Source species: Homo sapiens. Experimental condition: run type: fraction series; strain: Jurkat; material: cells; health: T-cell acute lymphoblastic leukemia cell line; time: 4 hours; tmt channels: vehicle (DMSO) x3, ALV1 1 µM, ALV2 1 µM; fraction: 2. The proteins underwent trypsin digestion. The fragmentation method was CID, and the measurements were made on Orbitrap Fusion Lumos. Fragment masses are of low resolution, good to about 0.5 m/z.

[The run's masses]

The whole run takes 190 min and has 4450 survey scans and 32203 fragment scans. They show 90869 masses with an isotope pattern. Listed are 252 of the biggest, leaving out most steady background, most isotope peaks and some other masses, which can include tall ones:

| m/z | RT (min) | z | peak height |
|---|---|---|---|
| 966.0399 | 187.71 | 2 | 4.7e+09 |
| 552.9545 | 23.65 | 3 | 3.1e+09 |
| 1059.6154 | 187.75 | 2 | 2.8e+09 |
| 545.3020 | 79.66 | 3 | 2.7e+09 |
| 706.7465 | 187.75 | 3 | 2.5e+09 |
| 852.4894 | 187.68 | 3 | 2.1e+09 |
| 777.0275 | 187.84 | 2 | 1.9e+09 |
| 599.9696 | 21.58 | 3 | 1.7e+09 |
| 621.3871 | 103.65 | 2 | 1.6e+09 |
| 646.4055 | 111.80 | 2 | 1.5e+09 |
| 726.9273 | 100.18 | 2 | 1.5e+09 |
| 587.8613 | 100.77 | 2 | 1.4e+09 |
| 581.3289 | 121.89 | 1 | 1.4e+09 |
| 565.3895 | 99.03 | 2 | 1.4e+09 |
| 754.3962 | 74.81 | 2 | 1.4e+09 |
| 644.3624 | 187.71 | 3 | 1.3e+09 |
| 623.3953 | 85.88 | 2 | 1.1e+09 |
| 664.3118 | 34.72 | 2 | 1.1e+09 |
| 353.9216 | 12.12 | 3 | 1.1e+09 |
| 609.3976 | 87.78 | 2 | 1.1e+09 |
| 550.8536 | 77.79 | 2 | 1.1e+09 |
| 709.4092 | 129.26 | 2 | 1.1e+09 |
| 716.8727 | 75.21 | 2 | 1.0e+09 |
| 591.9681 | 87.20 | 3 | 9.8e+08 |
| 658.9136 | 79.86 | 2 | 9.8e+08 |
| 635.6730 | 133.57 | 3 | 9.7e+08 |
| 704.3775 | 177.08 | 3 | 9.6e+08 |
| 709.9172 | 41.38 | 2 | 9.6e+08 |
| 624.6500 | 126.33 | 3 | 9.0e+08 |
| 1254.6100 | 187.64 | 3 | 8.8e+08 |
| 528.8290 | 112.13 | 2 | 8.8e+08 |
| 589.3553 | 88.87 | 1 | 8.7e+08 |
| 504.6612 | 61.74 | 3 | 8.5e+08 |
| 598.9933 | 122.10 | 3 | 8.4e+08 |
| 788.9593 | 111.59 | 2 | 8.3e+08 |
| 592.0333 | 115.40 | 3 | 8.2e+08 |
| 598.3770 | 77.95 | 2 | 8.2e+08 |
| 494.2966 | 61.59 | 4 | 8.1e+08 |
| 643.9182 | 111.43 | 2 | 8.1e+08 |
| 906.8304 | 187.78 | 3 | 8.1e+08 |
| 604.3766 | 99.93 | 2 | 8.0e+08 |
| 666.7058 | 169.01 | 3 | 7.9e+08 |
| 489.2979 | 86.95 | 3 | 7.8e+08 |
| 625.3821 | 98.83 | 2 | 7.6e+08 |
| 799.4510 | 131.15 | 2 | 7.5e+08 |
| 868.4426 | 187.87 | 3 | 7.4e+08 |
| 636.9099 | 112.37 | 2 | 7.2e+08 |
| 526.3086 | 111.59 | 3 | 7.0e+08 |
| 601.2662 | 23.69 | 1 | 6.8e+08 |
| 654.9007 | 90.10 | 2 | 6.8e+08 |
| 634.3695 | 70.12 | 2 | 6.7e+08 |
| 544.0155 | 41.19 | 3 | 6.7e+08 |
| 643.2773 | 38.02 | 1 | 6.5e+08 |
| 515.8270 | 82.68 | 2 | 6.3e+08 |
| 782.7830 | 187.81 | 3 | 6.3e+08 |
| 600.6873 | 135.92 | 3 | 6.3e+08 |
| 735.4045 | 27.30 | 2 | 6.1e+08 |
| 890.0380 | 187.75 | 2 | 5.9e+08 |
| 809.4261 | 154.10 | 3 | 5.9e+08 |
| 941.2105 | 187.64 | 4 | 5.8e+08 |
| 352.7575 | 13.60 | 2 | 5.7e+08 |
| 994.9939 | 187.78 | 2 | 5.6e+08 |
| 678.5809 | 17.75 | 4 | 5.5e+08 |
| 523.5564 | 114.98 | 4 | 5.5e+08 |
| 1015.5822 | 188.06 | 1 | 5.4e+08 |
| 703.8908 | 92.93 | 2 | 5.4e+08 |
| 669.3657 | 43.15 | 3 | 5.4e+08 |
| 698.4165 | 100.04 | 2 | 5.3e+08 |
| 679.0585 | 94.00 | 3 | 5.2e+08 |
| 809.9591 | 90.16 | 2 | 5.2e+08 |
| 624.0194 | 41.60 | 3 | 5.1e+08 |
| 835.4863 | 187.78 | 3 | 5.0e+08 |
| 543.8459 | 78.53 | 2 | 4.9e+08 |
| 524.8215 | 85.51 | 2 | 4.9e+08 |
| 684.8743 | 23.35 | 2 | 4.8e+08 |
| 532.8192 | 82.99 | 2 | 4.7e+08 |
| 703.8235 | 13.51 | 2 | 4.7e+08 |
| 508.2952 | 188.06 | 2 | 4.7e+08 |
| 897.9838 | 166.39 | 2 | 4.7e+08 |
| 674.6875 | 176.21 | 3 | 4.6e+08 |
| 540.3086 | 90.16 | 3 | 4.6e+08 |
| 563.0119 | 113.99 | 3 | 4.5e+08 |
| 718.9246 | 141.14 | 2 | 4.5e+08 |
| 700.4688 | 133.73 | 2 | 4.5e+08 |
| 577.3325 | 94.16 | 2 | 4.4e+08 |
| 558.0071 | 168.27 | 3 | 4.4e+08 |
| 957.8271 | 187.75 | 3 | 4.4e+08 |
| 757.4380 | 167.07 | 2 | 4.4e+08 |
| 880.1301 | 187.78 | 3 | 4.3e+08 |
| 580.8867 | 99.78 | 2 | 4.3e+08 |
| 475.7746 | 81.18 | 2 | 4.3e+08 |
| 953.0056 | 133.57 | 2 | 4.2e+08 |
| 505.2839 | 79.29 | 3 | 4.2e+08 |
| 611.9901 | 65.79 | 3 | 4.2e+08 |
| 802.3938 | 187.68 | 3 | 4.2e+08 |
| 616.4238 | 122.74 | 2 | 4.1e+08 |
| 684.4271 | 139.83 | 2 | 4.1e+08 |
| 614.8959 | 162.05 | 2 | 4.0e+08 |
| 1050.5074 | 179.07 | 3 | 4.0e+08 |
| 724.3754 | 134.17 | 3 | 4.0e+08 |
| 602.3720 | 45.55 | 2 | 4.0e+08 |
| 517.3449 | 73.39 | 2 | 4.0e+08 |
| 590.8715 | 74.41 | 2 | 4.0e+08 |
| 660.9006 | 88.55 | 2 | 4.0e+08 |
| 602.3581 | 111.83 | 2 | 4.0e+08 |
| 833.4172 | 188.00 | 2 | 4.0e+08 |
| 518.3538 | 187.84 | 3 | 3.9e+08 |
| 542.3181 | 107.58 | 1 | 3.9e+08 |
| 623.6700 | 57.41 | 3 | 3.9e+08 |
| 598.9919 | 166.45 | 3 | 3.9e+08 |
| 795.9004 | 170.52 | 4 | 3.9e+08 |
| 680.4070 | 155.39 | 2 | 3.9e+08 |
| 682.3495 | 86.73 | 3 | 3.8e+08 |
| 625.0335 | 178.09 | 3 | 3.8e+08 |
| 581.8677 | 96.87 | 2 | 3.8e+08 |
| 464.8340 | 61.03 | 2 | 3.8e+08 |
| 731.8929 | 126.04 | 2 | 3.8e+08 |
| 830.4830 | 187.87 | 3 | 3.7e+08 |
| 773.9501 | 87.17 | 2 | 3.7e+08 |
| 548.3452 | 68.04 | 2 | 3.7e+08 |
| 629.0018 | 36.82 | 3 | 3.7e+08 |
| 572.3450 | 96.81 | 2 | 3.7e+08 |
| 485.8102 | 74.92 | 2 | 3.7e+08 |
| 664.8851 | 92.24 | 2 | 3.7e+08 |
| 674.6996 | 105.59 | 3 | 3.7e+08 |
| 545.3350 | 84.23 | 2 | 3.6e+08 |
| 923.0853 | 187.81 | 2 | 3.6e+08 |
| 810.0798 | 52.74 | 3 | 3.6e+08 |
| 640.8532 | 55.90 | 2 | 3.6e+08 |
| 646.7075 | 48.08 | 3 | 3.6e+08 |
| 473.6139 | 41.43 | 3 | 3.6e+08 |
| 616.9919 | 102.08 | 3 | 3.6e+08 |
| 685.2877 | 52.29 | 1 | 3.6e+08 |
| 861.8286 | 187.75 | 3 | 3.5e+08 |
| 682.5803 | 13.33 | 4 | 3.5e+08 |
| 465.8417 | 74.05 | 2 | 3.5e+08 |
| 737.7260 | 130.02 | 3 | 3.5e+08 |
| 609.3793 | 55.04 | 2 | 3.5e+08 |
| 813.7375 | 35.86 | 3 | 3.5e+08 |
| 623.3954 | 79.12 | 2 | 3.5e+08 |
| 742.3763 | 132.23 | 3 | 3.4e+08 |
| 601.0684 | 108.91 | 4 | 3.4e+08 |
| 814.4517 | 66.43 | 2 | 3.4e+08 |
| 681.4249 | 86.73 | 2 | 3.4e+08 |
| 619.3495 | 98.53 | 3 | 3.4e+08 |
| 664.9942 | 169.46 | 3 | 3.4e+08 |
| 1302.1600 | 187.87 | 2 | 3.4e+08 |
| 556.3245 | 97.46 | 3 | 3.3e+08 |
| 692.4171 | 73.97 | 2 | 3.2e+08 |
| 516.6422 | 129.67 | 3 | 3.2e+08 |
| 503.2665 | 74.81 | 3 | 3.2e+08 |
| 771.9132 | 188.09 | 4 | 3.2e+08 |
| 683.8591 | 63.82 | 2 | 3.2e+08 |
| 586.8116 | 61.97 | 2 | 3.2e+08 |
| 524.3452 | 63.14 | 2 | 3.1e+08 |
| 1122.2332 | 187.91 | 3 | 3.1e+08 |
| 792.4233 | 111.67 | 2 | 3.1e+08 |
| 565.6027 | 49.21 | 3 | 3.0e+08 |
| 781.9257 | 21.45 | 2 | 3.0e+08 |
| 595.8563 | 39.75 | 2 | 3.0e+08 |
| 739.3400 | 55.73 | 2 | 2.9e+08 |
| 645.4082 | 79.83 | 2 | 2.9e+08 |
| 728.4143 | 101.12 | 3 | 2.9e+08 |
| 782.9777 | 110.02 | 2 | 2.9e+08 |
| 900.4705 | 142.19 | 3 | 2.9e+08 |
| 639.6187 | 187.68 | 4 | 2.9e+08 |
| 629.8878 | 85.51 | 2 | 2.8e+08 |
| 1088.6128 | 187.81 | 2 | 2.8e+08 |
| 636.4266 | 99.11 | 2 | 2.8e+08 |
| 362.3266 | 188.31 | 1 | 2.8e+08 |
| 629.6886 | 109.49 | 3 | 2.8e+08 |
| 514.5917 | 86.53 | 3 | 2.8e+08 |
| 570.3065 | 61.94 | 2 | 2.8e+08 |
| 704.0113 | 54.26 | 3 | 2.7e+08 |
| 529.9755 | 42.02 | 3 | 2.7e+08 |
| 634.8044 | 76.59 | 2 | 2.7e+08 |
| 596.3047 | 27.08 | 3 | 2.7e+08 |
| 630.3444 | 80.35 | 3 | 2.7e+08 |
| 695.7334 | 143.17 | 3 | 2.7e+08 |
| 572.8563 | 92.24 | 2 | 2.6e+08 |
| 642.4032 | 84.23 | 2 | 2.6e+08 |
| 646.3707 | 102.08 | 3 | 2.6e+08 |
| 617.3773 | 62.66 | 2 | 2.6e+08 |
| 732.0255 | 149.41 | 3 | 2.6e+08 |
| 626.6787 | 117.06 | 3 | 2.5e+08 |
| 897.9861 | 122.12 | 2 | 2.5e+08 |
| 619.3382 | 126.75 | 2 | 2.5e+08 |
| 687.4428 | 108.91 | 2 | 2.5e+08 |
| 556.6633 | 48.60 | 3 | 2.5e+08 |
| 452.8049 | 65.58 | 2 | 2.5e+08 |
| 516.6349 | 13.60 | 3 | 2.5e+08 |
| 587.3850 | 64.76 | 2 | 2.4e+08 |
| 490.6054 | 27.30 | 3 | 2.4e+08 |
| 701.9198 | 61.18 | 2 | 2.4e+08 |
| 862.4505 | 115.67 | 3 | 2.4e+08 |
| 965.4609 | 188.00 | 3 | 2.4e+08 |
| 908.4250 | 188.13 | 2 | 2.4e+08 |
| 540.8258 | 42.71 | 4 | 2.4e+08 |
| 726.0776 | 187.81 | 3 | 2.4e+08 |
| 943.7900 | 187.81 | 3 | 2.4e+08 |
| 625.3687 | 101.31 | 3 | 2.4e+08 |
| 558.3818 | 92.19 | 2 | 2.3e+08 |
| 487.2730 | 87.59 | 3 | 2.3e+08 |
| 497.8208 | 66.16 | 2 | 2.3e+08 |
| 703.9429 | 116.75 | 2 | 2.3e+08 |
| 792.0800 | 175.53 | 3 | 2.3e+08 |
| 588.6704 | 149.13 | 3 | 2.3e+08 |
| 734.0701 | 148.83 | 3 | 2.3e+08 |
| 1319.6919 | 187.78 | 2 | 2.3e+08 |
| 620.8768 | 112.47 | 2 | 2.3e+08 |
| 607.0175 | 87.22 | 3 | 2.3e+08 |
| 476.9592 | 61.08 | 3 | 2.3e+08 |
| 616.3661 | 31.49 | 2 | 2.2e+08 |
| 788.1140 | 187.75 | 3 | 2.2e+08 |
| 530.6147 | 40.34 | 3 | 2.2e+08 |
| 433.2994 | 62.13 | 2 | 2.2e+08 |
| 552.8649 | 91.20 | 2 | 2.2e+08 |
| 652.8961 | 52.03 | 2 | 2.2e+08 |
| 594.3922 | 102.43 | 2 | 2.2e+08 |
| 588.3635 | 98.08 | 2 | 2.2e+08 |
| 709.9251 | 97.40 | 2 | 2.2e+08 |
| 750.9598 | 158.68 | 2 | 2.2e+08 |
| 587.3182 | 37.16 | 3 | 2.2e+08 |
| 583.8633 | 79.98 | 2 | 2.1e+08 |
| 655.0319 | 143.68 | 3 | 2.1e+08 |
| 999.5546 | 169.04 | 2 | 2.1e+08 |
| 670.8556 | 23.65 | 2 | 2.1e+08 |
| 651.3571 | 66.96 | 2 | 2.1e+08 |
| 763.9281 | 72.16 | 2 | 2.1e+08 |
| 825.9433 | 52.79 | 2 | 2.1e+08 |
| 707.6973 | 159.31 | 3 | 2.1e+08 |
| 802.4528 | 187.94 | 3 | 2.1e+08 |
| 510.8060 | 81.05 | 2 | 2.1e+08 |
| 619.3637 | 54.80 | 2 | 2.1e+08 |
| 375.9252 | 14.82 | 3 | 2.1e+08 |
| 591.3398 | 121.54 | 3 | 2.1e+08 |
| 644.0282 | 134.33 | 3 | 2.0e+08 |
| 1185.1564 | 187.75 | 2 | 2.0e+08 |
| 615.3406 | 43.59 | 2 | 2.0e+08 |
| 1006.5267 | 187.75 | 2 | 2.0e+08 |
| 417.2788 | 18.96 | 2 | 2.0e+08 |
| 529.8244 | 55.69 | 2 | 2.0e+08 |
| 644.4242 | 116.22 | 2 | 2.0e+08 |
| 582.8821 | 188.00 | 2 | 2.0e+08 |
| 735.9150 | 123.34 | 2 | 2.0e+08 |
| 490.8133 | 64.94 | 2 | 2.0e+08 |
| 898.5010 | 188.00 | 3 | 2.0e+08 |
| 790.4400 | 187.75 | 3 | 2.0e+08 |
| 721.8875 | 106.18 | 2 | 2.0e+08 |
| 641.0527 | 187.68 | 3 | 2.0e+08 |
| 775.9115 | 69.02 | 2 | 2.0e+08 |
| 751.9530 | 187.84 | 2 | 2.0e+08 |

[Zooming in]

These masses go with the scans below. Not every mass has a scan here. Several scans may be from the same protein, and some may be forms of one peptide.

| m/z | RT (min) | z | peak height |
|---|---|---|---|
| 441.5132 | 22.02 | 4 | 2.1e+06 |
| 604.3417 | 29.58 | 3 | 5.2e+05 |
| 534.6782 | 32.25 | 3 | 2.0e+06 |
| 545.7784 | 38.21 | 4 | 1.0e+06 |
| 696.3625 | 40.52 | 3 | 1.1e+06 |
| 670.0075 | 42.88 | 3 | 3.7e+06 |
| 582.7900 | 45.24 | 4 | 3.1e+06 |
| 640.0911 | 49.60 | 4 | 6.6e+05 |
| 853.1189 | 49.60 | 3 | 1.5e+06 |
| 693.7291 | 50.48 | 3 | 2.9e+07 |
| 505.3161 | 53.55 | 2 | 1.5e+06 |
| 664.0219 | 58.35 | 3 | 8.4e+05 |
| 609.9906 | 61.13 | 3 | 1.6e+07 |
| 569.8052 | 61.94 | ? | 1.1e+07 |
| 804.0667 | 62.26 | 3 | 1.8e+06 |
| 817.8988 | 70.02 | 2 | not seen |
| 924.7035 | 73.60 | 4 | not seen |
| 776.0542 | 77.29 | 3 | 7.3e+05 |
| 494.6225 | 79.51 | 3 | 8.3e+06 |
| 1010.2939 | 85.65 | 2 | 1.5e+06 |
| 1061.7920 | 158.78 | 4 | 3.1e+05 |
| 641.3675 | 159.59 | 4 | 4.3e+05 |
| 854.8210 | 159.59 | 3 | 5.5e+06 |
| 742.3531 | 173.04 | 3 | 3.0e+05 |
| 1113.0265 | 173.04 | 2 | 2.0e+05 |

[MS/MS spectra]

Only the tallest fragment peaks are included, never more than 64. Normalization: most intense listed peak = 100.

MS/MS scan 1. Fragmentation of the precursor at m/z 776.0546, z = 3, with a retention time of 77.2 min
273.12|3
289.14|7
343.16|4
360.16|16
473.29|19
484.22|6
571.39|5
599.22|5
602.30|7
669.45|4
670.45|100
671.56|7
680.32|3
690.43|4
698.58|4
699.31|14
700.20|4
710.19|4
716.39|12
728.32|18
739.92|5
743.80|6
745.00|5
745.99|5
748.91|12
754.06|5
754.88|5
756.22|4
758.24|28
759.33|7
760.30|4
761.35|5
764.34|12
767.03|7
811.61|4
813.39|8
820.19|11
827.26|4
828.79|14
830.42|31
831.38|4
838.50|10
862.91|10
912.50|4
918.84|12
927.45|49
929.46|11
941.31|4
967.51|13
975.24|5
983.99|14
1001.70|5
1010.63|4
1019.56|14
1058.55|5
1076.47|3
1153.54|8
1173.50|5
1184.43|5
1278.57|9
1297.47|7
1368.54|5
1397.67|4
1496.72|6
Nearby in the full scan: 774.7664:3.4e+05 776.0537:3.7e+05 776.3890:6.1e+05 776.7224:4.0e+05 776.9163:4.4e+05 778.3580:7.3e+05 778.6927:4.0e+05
Top candidate: (+229.16)-INNVPAEGEN(+0.98)EVNNELANR (high)
Source protein: CYFIP-related Rac1 interactor B (CYRIB, Q9NUQ9)
Peak annotations: b4 = 670.45, b15(2+) = 927.45, y7 = 830.42, y4 = 473.29, y3 = 360.16, b11(2+) or y6-NH3 = 699.31, y15(2+) = 828.79, b17(2+) = 1019.56, b16(2+) = 983.99, b7 = 967.51, b12(2+) = 748.91, y6 = 716.39, y8 = 929.46, y15-H2O(2+) or y15-NH3(2+) = 820.19, b6 = 838.50, b14(2+) = 862.91, y7-NH3 = 813.39, b9 = 1153.54, y5 = 602.30, y2 = 289.14, b4 iso1 = 671.56, b12 = 1496.72, b12-H2O(2+) = 739.92, b3 = 571.39, y9 = 1058.55, y10 = 1173.50, b11 = 1397.67, y8-NH3 = 912.50, y7 iso1 = 831.38, b17-H2O(2+) = 1010.63, b11-H2O(2+) = 690.43, b18(2+) = 1076.47, y12(2+) = 680.32

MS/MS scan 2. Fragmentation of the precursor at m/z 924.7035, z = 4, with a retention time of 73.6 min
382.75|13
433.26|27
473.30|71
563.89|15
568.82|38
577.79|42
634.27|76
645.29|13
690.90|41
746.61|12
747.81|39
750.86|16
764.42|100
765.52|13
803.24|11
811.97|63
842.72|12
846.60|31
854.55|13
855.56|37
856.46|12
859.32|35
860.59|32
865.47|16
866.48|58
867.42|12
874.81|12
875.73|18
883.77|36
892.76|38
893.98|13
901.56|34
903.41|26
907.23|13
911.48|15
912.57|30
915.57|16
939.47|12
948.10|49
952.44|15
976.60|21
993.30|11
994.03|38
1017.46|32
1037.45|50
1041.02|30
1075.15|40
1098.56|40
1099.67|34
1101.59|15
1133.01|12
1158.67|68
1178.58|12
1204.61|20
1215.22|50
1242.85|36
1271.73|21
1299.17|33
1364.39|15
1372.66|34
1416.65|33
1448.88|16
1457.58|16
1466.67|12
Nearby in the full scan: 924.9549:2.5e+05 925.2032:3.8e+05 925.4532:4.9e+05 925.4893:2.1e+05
Top candidate: (+229.16)-AGGNQSDASHLLNQSGGAGEDC(+57.02)QIFSTPGHPK(+229.16) (high)
Source protein: RNA-binding protein 27 (RBM27, Q9P2N5)
Peak annotations: y5 = 764.42, b11(2+) = 634.27, y2 = 473.30, y20(2+) = 1158.67, b14(2+) = 811.97, y18(2+) = 1037.45, y21(2+) = 1215.22, b18(2+) = 948.10, b10(2+) = 577.79, b12(2+) = 690.90, b21(2+) = 1098.56, b30(3+) = 1075.15, b13(2+) = 747.81, y17(2+) = 994.03, b15(2+) = 855.56, b23(2+) = 1242.85, b16(2+) = 883.77, b7 = 859.32, y14(2+) = 901.56, b25(2+) = 1372.66, b24(2+) = 1299.17, b9 = 1017.46, b17(2+) = 912.57, b20(2+) = 1041.02, y6(2+) = 433.26, b17-H2O(2+) = 903.41, y22(2+) = 1271.73, b19(2+) = 976.60, y6 = 865.47, y11(2+) = 750.86, y19(2+) = 1101.59, y7 = 952.44, y5(2+) = 382.75, y5 iso1 = 765.52, b27(2+) or a13 = 1466.67, b16-H2O(2+) = 874.81, b22(2+) = 1178.58

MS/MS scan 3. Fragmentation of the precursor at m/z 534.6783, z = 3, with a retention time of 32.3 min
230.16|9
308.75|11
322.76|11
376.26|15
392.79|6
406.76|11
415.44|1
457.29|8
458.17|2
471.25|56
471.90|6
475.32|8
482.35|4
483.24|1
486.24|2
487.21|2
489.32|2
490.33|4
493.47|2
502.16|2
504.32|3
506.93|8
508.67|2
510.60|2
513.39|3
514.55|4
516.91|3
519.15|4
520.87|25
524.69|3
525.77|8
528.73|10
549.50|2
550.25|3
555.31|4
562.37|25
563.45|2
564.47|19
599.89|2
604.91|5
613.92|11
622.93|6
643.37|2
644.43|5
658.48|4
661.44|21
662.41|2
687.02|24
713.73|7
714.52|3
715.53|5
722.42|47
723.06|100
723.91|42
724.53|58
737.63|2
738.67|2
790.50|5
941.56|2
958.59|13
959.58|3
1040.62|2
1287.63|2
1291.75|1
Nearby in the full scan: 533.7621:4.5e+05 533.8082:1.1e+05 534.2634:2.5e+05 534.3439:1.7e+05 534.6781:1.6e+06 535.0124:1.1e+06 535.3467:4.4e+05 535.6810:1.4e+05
Top candidate: (+229.16)-GK(+229.16)PAEVSVK(+229.16) (high)
Source protein: Rap guanine nucleotide exchange factor 1 (RAPGEF1, Q13905)
Peak annotations: b3-NH3 = 724.53, b5(2+) = 471.25, y3 = 562.37, b6(2+) = 520.87, y4 = 661.44, b7(2+) = 564.47, y1 = 376.26, y7 = 958.59, b2(2+) or y4-NH3(2+) = 322.76, b4(2+) = 406.76, b8(2+) = 613.92, p-H2O(3+) = 528.73, y2-H2O = 457.29, y2 = 475.32, b8-H2O(2+) = 604.91, y5 = 790.50, b2 = 644.43, b7-H2O(2+) = 555.31, y8(2+) = 658.48, y7 iso1 = 959.58, y4 iso1 = 662.41, b5 = 941.56, y3 iso1 = 563.45, y2-H2O iso1 = 458.17, b6 = 1040.62

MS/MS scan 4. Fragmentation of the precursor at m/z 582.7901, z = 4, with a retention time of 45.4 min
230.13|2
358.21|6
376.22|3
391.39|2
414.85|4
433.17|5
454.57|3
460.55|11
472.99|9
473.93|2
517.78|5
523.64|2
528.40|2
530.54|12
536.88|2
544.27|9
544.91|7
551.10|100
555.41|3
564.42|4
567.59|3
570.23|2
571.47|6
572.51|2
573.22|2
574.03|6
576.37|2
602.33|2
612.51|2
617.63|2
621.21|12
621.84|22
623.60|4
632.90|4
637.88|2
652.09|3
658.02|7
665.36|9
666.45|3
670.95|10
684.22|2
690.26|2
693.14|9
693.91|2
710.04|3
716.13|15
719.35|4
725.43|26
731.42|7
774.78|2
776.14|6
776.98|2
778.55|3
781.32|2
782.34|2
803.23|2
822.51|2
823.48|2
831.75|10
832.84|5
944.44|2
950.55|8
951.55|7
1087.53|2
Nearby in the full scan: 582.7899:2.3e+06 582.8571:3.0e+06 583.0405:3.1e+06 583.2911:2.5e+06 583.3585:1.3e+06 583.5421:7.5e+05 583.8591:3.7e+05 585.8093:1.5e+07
Top candidate: (+229.16)-QPPLLGDHPAEYGGPHGGYH (high)
Source protein: Heterogeneous nuclear ribonucleoprotein L (HNRNPL, P14866)
Peak annotations: b19(3+) = 725.43, y12(2+) = 621.21, y13(3+) = 460.55, b14(2+) = 831.75, b18(3+) = 670.95, b4 = 665.36, b8(2+) = 544.27, y9(2+) = 472.99, b11(2+) = 693.14, b7 = 950.55, y4 = 433.17, b4 iso1 = 666.45, b5 = 778.55, y3 = 376.22, b8 = 1087.53, y5 = 570.23

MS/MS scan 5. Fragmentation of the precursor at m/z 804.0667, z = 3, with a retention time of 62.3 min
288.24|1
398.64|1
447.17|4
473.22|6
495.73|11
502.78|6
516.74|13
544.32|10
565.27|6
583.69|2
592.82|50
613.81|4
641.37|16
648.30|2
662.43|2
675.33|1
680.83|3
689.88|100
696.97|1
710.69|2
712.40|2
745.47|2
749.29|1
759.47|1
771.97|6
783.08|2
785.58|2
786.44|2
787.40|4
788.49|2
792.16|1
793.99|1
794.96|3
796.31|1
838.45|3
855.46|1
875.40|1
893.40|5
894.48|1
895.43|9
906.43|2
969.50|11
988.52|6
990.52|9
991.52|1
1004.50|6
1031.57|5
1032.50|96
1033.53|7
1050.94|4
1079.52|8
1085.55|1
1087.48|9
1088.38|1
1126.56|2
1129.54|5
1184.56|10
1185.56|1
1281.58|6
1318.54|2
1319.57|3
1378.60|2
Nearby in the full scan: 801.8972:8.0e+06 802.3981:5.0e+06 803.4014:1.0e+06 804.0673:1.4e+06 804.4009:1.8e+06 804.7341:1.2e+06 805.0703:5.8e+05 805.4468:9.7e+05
Top candidate: (+229.16)-YGPQYGHPPPPPPPPEYGPH (high)
Source protein: Heterogeneous nuclear ribonucleoprotein L (HNRNPL, P14866)
Peak annotations: y13(2+) = 689.88, b7 = 1032.50, y11(2+) = 592.82, y12(2+) = 641.37, b7(2+) = 516.74, b16(2+) = 969.50, y9(2+) = 495.73, y11 = 1184.56, y10(2+) = 544.32, y9 = 990.52, b6 = 895.43, y10 = 1087.48, b18(2+) = 1079.52, b7 iso1 = 1033.53, y12 = 1281.58, b8(2+) = 565.27, y4 = 473.22, a7 = 1004.50, b8 = 1129.54, y8 = 893.40, b9(2+) = 613.81, b17(2+) = 1050.94, y8(2+) = 447.17, y13-H2O(2+) = 680.83, b5 = 838.45, y13 = 1378.60, y11-H2O(2+) = 583.69, y10 iso1 = 1088.38, y11 iso1 = 1185.56, y8 iso1 = 894.48, y9 iso1 = 991.52

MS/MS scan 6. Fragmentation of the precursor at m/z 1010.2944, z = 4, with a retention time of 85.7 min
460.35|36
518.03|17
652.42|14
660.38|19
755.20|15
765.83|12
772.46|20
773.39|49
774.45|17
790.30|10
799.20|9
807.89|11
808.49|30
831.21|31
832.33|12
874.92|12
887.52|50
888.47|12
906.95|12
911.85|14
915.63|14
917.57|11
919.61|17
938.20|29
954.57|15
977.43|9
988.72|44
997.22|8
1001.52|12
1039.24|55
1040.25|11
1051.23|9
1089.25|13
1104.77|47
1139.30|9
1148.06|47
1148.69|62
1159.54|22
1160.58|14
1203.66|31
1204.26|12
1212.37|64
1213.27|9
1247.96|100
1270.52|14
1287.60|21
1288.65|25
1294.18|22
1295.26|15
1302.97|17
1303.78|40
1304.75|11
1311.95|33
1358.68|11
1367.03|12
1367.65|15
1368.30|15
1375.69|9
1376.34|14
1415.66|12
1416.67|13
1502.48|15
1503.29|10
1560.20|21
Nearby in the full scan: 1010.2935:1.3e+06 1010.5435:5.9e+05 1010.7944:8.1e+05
Top candidate: (+229.16)-NTNTINNGTQQQAQSMTTTIK(+229.16)PGDDWK(+229.16)K(+229.16) via the M+1 peak (fairly high)
Source protein: Probable ATP-dependent RNA helicase DDX6 (DDX6, P26196)
Peak annotations: y16(2+) = 1247.96, y15(2+) = 1212.37, y12(2+) = 1039.24, b6 or y9(2+) = 887.52, b5 = 773.39, y14(2+) = 1148.06, y13(2+) = 1104.77, y11(2+) = 988.72, y7 = 1303.78, y3(2+) = 460.35, y17(2+) = 1311.95, y8(2+) = 831.21, y15(3+) = 808.49, y10(2+) = 938.20, b9 = 1159.54, b10 = 1287.60, b4 = 660.38, y4(2+) = 518.03, b5 iso1 = 774.45, y3 = 919.61, b24(2+) = 1502.48, b21(2+) = 1367.65, b9 iso1 = 1160.58, b15(2+) = 915.63, y7(2+) = 652.42, y23(3+) = 1089.25, y17(3+) = 874.92, b11 = 1415.66, b7 = 1001.52, y14(3+) = 765.83, b21-H2O(2+) = 1358.68, y7 iso1 = 1304.75, y18(3+) = 917.57, y18(2+) = 1375.69, y22(3+) = 1051.23, y14-H2O(2+) = 1139.30

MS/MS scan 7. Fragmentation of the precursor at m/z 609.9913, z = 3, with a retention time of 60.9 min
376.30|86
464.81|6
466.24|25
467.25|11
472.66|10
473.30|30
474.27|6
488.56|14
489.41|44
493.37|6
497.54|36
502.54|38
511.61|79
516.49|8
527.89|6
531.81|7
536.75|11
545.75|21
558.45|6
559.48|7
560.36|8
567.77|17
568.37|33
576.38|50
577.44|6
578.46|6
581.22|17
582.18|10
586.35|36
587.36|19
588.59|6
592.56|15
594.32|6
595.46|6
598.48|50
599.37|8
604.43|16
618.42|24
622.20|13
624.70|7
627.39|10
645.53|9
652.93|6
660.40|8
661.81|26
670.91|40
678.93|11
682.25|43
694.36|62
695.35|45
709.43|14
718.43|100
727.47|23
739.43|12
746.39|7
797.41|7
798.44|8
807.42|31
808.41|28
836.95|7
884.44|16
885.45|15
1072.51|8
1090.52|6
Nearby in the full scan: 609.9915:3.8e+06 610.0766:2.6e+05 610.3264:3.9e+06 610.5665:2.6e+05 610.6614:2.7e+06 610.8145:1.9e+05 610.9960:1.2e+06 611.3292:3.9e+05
Top candidate: (+229.16)-NEIPNSHILDQYR (high)
Source protein: Cystathionine beta-synthase (CBS, P35520)
Peak annotations: b7(2+) = 511.61, y5 = 694.36, b10(2+) = 682.25, b3 = 586.35, y6 = 807.42, b2 = 473.30, y3 = 466.24, y4 = 581.22, b8(2+) = 567.77, b6 = 884.44, y10(2+) = 622.20, y7(2+) = 472.66, y8(2+) = 516.49, b5 = 797.41, b11(2+) = 746.39, b2 iso1 = 474.27, a3 = 558.45

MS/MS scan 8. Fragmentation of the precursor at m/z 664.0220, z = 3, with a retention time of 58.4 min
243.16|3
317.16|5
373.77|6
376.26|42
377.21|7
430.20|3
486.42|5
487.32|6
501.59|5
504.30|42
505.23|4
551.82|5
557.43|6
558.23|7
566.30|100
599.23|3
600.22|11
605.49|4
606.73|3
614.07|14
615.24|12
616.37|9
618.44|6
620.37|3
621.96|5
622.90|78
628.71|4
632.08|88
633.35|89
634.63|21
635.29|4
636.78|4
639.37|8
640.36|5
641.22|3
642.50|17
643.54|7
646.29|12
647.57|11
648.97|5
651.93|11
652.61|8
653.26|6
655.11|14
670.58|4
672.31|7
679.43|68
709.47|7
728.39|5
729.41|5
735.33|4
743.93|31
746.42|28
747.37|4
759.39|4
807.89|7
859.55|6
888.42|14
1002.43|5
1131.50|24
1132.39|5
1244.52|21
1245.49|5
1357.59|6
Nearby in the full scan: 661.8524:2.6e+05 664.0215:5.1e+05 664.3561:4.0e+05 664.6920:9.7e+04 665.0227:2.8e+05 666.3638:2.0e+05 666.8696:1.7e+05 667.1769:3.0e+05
Top candidate: (+229.16)-DNVNSENELIEQK(+229.16) (high)
Source protein: Ubiquitin carboxyl-terminal hydrolase 9Y (USP9Y, O00507)
Peak annotations: b8(2+) = 566.30, y3 = 633.35, b9(2+) = 622.90, b10(2+) = 679.43, y2 = 504.30, y1 = 376.26, b11(2+) = 743.93, y4 = 746.42, b8 = 1131.50, b9 = 1244.52, b9-H2O(2+) = 614.07, b6 = 888.42, y1 iso1 = 377.21, b4 = 672.31, b3 = 558.23, b12(2+) = 807.89, y4(2+) = 373.77, y5 = 859.55, b10 = 1357.59, y2-NH3 = 487.32, b8 iso1 = 1132.39, b9 iso1 = 1245.49, y4-H2O = 728.39, y7(2+) = 551.82, b7 = 1002.43, y4 iso1 = 747.37, y2 iso1 = 505.23, b5 = 759.39

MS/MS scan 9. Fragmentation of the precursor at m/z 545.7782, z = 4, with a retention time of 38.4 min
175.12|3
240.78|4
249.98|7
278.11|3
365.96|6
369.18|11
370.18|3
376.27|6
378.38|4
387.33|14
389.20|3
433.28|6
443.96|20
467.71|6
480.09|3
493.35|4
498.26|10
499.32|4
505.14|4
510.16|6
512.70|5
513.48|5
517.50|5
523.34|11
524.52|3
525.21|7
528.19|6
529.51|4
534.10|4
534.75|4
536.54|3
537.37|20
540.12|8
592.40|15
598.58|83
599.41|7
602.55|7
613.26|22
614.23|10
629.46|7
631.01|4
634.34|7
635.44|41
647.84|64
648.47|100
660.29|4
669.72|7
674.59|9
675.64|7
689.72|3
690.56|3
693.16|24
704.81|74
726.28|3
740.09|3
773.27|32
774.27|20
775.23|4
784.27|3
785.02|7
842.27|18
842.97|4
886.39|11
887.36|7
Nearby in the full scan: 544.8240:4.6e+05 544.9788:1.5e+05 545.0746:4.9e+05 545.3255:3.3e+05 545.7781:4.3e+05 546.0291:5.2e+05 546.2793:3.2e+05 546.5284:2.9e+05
Top candidate: (+229.16)-ALC(+57.02)RPGPDVVIC(+57.02)DEGHR (high)
Source protein: Helicase ARIP4 (RAD54L2, Q9Y4B4)
Peak annotations: b9(2+) = 598.58, b11(2+) = 704.81, b10(2+) = 647.84, y6 = 773.27, y5 = 613.26, y6 iso1 = 774.27, y7(2+) = 443.96, b13(2+) = 842.27, y6(2+) = 387.33, y3 = 369.18, y7 = 886.39, y5 iso1 = 614.23, y4 = 498.26, y7 iso1 = 887.36, y8(2+) = 493.35, y4 iso1 = 499.32, y1 = 175.12, y3 iso1 = 370.18

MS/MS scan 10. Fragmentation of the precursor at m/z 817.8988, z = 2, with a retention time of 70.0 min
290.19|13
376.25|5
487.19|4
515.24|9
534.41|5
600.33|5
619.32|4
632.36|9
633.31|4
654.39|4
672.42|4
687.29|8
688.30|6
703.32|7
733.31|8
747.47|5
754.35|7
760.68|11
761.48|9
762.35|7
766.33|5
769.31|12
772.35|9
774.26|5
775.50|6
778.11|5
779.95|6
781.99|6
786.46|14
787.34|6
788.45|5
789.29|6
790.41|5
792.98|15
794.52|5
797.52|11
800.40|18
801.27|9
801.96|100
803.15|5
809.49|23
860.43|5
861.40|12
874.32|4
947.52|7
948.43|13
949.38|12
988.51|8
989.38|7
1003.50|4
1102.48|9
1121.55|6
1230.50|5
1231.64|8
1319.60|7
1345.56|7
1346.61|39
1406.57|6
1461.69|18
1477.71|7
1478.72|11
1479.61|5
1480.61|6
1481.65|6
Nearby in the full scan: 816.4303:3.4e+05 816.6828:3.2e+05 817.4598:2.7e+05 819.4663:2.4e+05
Top candidate: (+229.16)-SWEEVQLEDDR (fairly high)
Source protein: Zinc finger protein 277 (ZNF277, Q9NRM2)
Peak annotations: y2 = 290.19, b3 = 632.36, b6 = 988.51, a4 = 733.31, b9 = 1345.56, y6 = 775.50, b8 = 1230.50, b5 = 860.43, y4 = 534.41, y7 = 874.32, b3 iso1 = 633.31, y8 = 1003.50

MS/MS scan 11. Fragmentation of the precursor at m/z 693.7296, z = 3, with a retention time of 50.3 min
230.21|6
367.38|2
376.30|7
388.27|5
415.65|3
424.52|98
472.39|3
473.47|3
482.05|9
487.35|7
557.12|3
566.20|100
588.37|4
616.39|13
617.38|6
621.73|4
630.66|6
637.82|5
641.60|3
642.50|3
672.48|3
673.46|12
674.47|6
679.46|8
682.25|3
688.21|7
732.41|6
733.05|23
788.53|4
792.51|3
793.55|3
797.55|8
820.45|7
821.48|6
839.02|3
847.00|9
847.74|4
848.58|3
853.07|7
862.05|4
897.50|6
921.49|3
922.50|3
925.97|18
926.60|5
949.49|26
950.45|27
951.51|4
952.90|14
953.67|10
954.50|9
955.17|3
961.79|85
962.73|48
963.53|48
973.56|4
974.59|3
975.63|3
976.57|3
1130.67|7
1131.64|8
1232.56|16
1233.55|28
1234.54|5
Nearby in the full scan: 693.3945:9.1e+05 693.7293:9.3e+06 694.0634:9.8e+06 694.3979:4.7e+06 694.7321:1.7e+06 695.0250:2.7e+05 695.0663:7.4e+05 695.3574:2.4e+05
Top candidate: unassigned

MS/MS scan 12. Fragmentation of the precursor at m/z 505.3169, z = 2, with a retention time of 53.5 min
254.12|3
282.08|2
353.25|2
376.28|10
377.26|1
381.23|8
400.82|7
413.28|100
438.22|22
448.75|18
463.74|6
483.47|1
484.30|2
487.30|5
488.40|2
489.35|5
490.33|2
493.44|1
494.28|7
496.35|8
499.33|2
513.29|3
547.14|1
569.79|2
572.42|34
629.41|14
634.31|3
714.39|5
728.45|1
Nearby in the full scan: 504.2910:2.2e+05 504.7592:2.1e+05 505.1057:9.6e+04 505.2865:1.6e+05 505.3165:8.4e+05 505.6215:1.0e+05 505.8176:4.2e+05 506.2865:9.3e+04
Top candidate: (+42.01)-AAPVGPVK(+229.16) (high)
Source protein: Probable ATP-dependent RNA helicase DHX35 (DHX35, Q9H5Z1)
Peak annotations: y6(2+) = 413.28, y3 = 572.42, b5 = 438.22, y7(2+) = 448.75, y4 = 629.41, y1 = 376.28, b4 = 381.23, p-H2O(2+) = 496.35, a3 = 254.12, b7 = 634.31, a4 = 353.25, y1 iso1 = 377.26

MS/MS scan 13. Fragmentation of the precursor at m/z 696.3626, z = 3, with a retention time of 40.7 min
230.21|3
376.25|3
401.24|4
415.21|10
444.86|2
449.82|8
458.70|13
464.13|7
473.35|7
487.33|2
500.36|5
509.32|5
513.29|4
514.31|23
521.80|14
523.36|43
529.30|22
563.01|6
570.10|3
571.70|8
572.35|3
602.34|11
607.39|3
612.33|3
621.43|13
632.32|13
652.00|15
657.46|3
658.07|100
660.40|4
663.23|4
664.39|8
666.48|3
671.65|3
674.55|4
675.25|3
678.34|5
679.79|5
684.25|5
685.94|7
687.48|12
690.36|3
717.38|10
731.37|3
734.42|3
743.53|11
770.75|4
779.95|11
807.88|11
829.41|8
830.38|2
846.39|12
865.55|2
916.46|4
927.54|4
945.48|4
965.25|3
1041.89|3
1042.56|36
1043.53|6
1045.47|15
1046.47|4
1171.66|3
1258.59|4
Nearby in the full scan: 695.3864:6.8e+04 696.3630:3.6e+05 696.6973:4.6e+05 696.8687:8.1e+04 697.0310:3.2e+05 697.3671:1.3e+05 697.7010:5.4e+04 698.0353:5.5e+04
Top candidate: (+229.16)-VAEYHSEPVEDEK(+229.16)P (high)
Source protein: Probable ATP-dependent RNA helicase DDX6 (DDX6, P26196)
Peak annotations: b13(3+) = 658.07, b7(2+) = 523.36, y7 = 1042.56, b7-H2O(2+) or y11-H2O(3+) = 514.31, b3 = 529.30, b7 = 1045.47, y7(2+) = 521.80, b9(2+) = 621.43, b6(2+) = 458.70, y5 = 846.39, y11(2+) = 779.95, b11(2+) = 743.53, y3 = 602.34, b12(2+) = 807.88, b5(2+) = 415.21, y4 = 717.38, b6-H2O(2+) = 449.82, b8(2+) = 571.70, a4 = 664.39, b10(2+) = 685.94, y7 iso1 = 1043.53, y9 = 1258.59, y6-H2O = 927.54, b6 = 916.46, y6 = 945.48, b7 iso1 = 1046.47, y8 = 1171.66, b9-H2O(2+) = 612.33

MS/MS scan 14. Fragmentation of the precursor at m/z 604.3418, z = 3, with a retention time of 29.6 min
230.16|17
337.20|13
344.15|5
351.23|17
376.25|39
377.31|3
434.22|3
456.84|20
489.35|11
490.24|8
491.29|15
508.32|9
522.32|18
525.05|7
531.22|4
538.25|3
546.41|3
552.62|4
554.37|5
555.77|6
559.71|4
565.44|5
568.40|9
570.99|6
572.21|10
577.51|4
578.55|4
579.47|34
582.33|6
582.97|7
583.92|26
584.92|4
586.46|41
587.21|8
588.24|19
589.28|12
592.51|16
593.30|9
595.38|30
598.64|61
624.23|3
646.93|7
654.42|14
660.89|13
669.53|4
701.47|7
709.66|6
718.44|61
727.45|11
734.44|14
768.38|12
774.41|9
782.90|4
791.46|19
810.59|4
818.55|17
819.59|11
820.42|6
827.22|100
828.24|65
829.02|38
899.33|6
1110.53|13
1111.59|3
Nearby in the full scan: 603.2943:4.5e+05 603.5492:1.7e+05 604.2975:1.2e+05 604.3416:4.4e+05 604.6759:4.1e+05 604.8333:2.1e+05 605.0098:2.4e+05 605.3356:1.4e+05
Top candidate: (+229.16)-NK(+229.16)PNMNYDK(+229.16) (high)
Source protein: ETS domain-containing protein Elk-4 (ELK4, P28324)
Peak annotations: p-H2O(3+) = 598.64, b8(2+) = 718.44, y1 = 376.25, b6(2+) = 579.47, b4(2+) = 456.84, b5(2+) = 522.32, b2(2+) = 351.23, y2 = 491.29, y8(2+) = 734.44, y3 = 654.42, b7(2+) = 660.89, y7 = 1110.53, y4 = 768.38, b2 = 701.47, y5 = 899.33, y7(2+) = 555.77, b1 = 344.15, y1 iso1 = 377.31, y7 iso1 = 1111.59

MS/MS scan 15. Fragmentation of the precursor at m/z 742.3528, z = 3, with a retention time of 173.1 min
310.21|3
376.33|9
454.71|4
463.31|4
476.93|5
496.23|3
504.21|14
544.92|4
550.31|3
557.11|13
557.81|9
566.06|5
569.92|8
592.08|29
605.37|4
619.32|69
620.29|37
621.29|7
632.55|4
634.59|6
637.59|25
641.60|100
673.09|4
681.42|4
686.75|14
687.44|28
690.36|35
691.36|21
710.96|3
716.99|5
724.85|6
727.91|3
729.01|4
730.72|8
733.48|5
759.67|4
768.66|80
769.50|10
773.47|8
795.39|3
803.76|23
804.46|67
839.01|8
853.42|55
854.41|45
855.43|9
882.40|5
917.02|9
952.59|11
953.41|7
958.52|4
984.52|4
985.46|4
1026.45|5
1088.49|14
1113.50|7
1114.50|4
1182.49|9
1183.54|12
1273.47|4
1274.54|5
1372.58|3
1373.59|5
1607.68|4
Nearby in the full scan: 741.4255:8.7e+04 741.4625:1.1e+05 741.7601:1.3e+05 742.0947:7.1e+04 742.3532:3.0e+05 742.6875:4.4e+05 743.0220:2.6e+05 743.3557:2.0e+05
Top candidate: (+229.16)-LDYFSEEC(+57.02)VYAPEAFR (high)
Source protein: Cytoplasmic tRNA 2-thiolation protein 1 (CTU1, Q7Z7A3)
Peak annotations: b10(2+) = 768.66, y5 = 619.32, y7 = 853.42, y5 iso1 = 620.29, y6 = 690.36, b8(2+) = 637.59, b11(2+) = 803.76, b9(2+) = 686.75, y4-H2O = 504.21, y9(2+) = 557.11, b14(2+) or y8 = 952.59, b13(2+) = 917.02, b7 = 1113.50, y8(2+) = 476.93, b6 = 984.52, b8 = 1273.47, b7 iso1 = 1114.50, y5(2+) = 310.21, b9 = 1372.58

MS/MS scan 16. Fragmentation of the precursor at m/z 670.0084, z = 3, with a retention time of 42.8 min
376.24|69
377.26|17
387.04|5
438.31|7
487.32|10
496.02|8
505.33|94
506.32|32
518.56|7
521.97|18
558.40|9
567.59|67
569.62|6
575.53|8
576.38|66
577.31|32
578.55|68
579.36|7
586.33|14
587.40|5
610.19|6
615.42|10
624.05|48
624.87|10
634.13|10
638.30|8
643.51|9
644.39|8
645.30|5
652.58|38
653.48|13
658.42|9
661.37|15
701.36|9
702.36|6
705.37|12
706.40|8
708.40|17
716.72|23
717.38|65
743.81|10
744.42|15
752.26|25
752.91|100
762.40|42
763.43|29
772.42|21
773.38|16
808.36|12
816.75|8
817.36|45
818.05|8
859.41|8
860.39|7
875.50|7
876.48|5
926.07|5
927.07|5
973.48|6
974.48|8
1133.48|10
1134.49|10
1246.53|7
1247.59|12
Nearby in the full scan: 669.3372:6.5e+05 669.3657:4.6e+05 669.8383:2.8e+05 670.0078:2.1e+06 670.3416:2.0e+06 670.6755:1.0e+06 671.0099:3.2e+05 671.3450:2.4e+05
Top candidate: (+229.16)-EQVDASNC(+57.02)LGEAEK(+229.16) (high)
Source protein: Isoform 3 of Kelch-like protein 7 (KLHL7, Q8IXQ5-3)
Peak annotations: y2 = 505.33, y1 = 376.24, b8(2+) = 567.59, y3 = 576.38, b9(2+) = 624.05, b13(2+) = 817.36, y5 = 762.40, b10(2+) = 652.58, y2 iso1 = 506.32, y3 iso1 = 577.31, b11(2+) = 716.72, b5 = 772.42, y1 iso1 = 377.26, y5-H2O or a5 = 744.42, b3 = 586.33, y4 = 705.37, b8 = 1133.48, b10-H2O(2+) = 643.51, b4 = 701.36, y8(2+) = 575.53, b6 = 859.41, y7(2+) = 518.56, b9 = 1246.53, y6(2+) = 438.31, y6 = 875.50, b7 = 973.48, b3 iso1 = 587.40, y6 iso1 = 876.48

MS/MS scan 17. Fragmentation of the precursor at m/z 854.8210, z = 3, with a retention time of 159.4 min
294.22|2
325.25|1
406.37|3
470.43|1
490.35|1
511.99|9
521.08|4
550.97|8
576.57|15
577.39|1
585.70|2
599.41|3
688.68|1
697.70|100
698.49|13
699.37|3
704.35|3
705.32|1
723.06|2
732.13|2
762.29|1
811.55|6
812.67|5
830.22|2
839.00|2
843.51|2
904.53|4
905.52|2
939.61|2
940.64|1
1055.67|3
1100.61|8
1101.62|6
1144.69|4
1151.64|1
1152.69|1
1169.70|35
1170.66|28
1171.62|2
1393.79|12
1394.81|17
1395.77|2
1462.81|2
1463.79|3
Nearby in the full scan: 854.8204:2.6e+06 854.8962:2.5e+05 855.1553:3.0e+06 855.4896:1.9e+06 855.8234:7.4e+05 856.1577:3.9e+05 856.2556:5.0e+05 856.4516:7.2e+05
Top candidate: (+229.16)-AANIVIQTEPPVPVSINSNITR (fairly high)
Source protein: RNA-binding protein 27 (RBM27, Q9P2N5)
Peak annotations: y13(2+) = 697.70, b9 = 1169.70, b9 iso1 = 1170.66, b9-H2O(2+) = 576.57, y13 = 1393.79, b8-H2O(2+) = 511.99, y10 = 1100.61, y10(2+) = 550.97, b6 = 811.55, y10 iso1 = 1101.62, y8 = 904.53, b4 = 599.41, y6 = 704.35, b6(2+) = 406.37, b7 = 939.61, y8 iso1 = 905.52, b7 iso1 = 940.64, y6 iso1 = 705.32

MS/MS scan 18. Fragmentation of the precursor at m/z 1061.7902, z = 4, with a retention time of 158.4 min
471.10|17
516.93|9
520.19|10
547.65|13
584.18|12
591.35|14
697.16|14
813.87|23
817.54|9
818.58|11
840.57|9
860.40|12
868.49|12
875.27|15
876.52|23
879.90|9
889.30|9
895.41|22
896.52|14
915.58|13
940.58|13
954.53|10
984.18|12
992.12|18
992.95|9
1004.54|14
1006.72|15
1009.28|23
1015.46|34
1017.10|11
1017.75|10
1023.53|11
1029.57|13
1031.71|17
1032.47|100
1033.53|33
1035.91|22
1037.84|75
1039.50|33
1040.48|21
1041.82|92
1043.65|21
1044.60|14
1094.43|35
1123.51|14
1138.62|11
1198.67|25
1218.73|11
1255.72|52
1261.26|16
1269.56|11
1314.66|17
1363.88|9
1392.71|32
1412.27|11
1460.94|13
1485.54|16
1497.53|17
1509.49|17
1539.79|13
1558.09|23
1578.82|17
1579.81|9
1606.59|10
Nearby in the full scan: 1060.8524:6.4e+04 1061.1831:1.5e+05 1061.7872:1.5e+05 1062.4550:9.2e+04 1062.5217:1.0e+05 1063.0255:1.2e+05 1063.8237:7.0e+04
Top candidate: (+229.16)-YGPQYGHPPPPPPPPEYGPHADSPVLMVYGLDQSK(+229.16) via the M+1 peak (fairly high)
Source protein: Heterogeneous nuclear ribonucleoprotein L (HNRNPL, P14866)
Peak annotations: b7 = 1032.47, b7-NH3 = 1015.46, b7 iso1 = 1033.53, y7 = 1039.50, a11 = 1392.71, y6 = 876.52, y27(2+) = 1558.09, b6 = 895.41, y17(2+) = 1043.65, y7 iso1 = 1040.48, y12 = 1578.82, y26(2+) = 1509.49, b33(3+) = 1261.26, b6 iso1 = 896.52, b29(3+) = 1123.51, y3 = 591.35, y25(2+) = 1460.94, b22(3+) = 860.40, y9 = 1269.56, y24(2+) = 1412.27, y8 = 1138.62, y28(2+) = 1606.59, y12 iso1 = 1579.81, y23(2+) = 1363.88, b7(2+) = 516.93

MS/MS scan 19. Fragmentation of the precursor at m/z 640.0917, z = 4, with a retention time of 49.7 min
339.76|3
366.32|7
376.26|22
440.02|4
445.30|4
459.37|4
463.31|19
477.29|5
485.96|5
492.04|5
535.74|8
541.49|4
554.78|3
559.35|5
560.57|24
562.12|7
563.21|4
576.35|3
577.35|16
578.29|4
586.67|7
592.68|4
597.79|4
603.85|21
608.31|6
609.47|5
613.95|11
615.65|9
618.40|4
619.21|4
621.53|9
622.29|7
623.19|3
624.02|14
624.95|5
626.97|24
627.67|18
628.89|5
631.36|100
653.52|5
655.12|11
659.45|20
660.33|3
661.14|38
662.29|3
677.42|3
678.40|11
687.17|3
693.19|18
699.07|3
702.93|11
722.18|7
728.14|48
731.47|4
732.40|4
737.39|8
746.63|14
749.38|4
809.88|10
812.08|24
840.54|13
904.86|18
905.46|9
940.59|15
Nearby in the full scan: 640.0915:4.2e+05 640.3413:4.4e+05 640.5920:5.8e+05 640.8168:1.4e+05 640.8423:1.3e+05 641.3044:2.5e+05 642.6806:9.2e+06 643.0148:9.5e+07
Top candidate: (+229.16)-GK(+229.16)GEDSTLASSMGEATNSK(+229.16) (high)
Source protein: Helicase ARIP4 (RAD54L2, Q9Y4B4)
Peak annotations: b12(2+) = 812.08, y1 = 376.26, b9(2+) = 659.45, y2 = 463.31, b14(2+) = 904.86, y3 or y9(2+) = 577.35, b15(2+) = 940.59, b11(2+) = 746.63, b8(2+) = 624.02, b13(2+) = 840.54, y4 = 678.40, b10(2+) = 702.93, y3-H2O = 559.35, y5 = 749.38, y2-H2O = 445.30

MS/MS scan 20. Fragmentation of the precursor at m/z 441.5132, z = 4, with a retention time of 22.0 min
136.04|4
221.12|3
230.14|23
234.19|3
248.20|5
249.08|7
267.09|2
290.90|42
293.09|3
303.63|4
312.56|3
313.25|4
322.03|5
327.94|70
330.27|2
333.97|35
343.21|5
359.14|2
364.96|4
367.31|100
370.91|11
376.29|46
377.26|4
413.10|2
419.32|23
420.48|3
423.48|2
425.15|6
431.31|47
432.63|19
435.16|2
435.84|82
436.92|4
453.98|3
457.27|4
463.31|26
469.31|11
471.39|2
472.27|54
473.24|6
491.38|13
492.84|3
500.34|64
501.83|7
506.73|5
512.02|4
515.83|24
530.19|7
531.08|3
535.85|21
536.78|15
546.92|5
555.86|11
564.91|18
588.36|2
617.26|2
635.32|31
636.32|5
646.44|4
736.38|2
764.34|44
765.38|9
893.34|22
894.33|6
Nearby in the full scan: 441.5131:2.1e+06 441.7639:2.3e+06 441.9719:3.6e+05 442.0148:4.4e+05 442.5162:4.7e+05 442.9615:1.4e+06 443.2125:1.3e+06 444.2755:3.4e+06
Top candidate: (+229.16)-LEYEEHK(+229.16)K(+229.16) (high)
Source protein: G kinase-anchoring protein 1 (GKAP1, Q5VSY0)
Peak annotations: y2(2+) = 367.31, y3(2+) = 435.84, y4(2+) = 500.34, b2 = 472.27, y6(3+) = 431.31, y1 = 376.29, b4 = 764.34, y4(3+) = 333.97, b3 = 635.32, b7(3+) = 463.31, b6(2+) = 515.83, b5 = 893.34, y5(2+) = 564.91, y4-H2O(2+) = 491.38, y5-H2O(2+) = 555.86, b4 iso1 = 765.38, b2 iso1 = 473.24, b5 iso1 = 894.33, b3 iso1 = 636.32, b1 = 343.21, y1 iso1 = 377.26, y6(2+) = 646.44, immonium Y = 136.04

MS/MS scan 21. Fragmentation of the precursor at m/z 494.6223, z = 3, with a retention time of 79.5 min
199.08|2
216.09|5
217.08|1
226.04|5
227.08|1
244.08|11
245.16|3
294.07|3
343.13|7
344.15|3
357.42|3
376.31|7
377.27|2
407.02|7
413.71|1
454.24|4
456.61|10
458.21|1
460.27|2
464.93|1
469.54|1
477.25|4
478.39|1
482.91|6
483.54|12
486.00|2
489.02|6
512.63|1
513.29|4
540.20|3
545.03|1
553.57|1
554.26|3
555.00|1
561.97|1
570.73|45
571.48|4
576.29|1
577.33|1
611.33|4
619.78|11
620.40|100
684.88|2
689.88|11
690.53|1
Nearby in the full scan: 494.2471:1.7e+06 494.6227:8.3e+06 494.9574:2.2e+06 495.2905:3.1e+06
Top candidate: NEVDLVVHSLK(+229.16) (high)
Source protein: Porphobilinogen deaminase (HMBS, P08397)
Peak annotations: y8(2+) = 570.73, y9(2+) = 619.78, b2 = 244.08, y6(2+) or y10(3+) = 456.61, b3 = 343.13, y1 = 376.31, b2-H2O = 226.04, a2 = 216.09, y1 iso1 = 377.27

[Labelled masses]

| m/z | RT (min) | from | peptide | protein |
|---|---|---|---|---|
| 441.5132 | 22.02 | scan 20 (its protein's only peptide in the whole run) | (+229.16)-LEYEEHK(+229.16)K(+229.16) | GKAP1 (rests on one peptide) |
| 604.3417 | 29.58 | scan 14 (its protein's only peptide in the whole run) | (+229.16)-NK(+229.16)PNMNYDK(+229.16) | ELK4 (rests on one peptide) |
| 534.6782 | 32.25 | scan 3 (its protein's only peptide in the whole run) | (+229.16)-GK(+229.16)PAEVSVK(+229.16) | RAPGEF1 (rests on one peptide) |
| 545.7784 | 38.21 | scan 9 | (+229.16)-ALC(+57.02)RPGPDVVIC(+57.02)DEGHR | RAD54L2 |
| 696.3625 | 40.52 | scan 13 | (+229.16)-VAEYHSEPVEDEK(+229.16)P | DDX6 |
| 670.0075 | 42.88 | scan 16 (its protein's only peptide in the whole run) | (+229.16)-EQVDASNC(+57.02)LGEAEK(+229.16) | KLHL7 (rests on one peptide) |
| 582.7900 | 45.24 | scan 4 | (+229.16)-QPPLLGDHPAEYGGPHGGYH | HNRNPL |
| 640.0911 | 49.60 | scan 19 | (+229.16)-GK(+229.16)GEDSTLASSMGEATNSK(+229.16) | RAD54L2 |
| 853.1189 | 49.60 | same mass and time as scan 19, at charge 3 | (+229.16)-GK(+229.16)GEDSTLASSMGEATNSK(+229.16) | RAD54L2 |
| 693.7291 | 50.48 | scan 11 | unlabelled | - |
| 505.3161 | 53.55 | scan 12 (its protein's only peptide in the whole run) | (+42.01)-AAPVGPVK(+229.16) | DHX35 (rests on one peptide) |
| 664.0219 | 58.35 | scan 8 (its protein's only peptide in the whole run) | (+229.16)-DNVNSENELIEQK(+229.16) | USP9Y (rests on one peptide) |
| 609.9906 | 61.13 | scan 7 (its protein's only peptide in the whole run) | (+229.16)-NEIPNSHILDQYR | CBS (rests on one peptide) |
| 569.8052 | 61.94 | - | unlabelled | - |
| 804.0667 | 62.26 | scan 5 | (+229.16)-YGPQYGHPPPPPPPPEYGPH | HNRNPL |
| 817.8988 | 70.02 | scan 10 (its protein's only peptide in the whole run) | (+229.16)-SWEEVQLEDDR | ZNF277 (rests on one peptide) |
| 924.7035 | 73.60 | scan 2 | (+229.16)-AGGNQSDASHLLNQSGGAGEDC(+57.02)QIFSTPGHPK(+229.16) | RBM27 |
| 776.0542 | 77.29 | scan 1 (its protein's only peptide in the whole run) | (+229.16)-INNVPAEGEN(+0.98)EVNNELANR | CYRIB (rests on one peptide) |
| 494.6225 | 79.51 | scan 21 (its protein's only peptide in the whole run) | NEVDLVVHSLK(+229.16) | HMBS (rests on one peptide) |
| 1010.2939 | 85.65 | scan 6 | (+229.16)-NTNTINNGTQQQAQSMTTTIK(+229.16)PGDDWK(+229.16)K(+229.16) via the M+1 peak | DDX6 |
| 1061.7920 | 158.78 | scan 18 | (+229.16)-YGPQYGHPPPPPPPPEYGPHADSPVLMVYGLDQSK(+229.16) via the M+1 peak | HNRNPL |
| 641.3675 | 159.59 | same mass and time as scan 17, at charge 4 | (+229.16)-AANIVIQTEPPVPVSINSNITR | RBM27 |
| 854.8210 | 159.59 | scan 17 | (+229.16)-AANIVIQTEPPVPVSINSNITR | RBM27 |
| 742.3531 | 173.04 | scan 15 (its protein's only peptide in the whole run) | (+229.16)-LDYFSEEC(+57.02)VYAPEAFR | CTU1 (rests on one peptide) |
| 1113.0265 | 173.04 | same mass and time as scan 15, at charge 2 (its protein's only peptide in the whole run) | (+229.16)-LDYFSEEC(+57.02)VYAPEAFR | CTU1 (rests on one peptide) |

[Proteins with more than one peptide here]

- Scans 2 and 17: 2 peptides of RNA-binding protein 27 (RBM27, Q9P2N5). These scans cover residues 532-553 and 755-786 of its 1060 residues.
- Scans 4, 5 and 18: 3 peptides of Heterogeneous nuclear ribonucleoprotein L (HNRNPL, P14866). These scans cover residues 306-325 and 359-393 of its 589 residues.
- Scans 6 and 13: 2 peptides of Probable ATP-dependent RNA helicase DDX6 (DDX6, P26196). These scans cover residues 47-74 and 470-483 of its 483 residues.
- Scans 9 and 19: 2 peptides of Helicase ARIP4 (RAD54L2, Q9Y4B4). These scans cover residues 451-467 and 664-682 of its 1467 residues.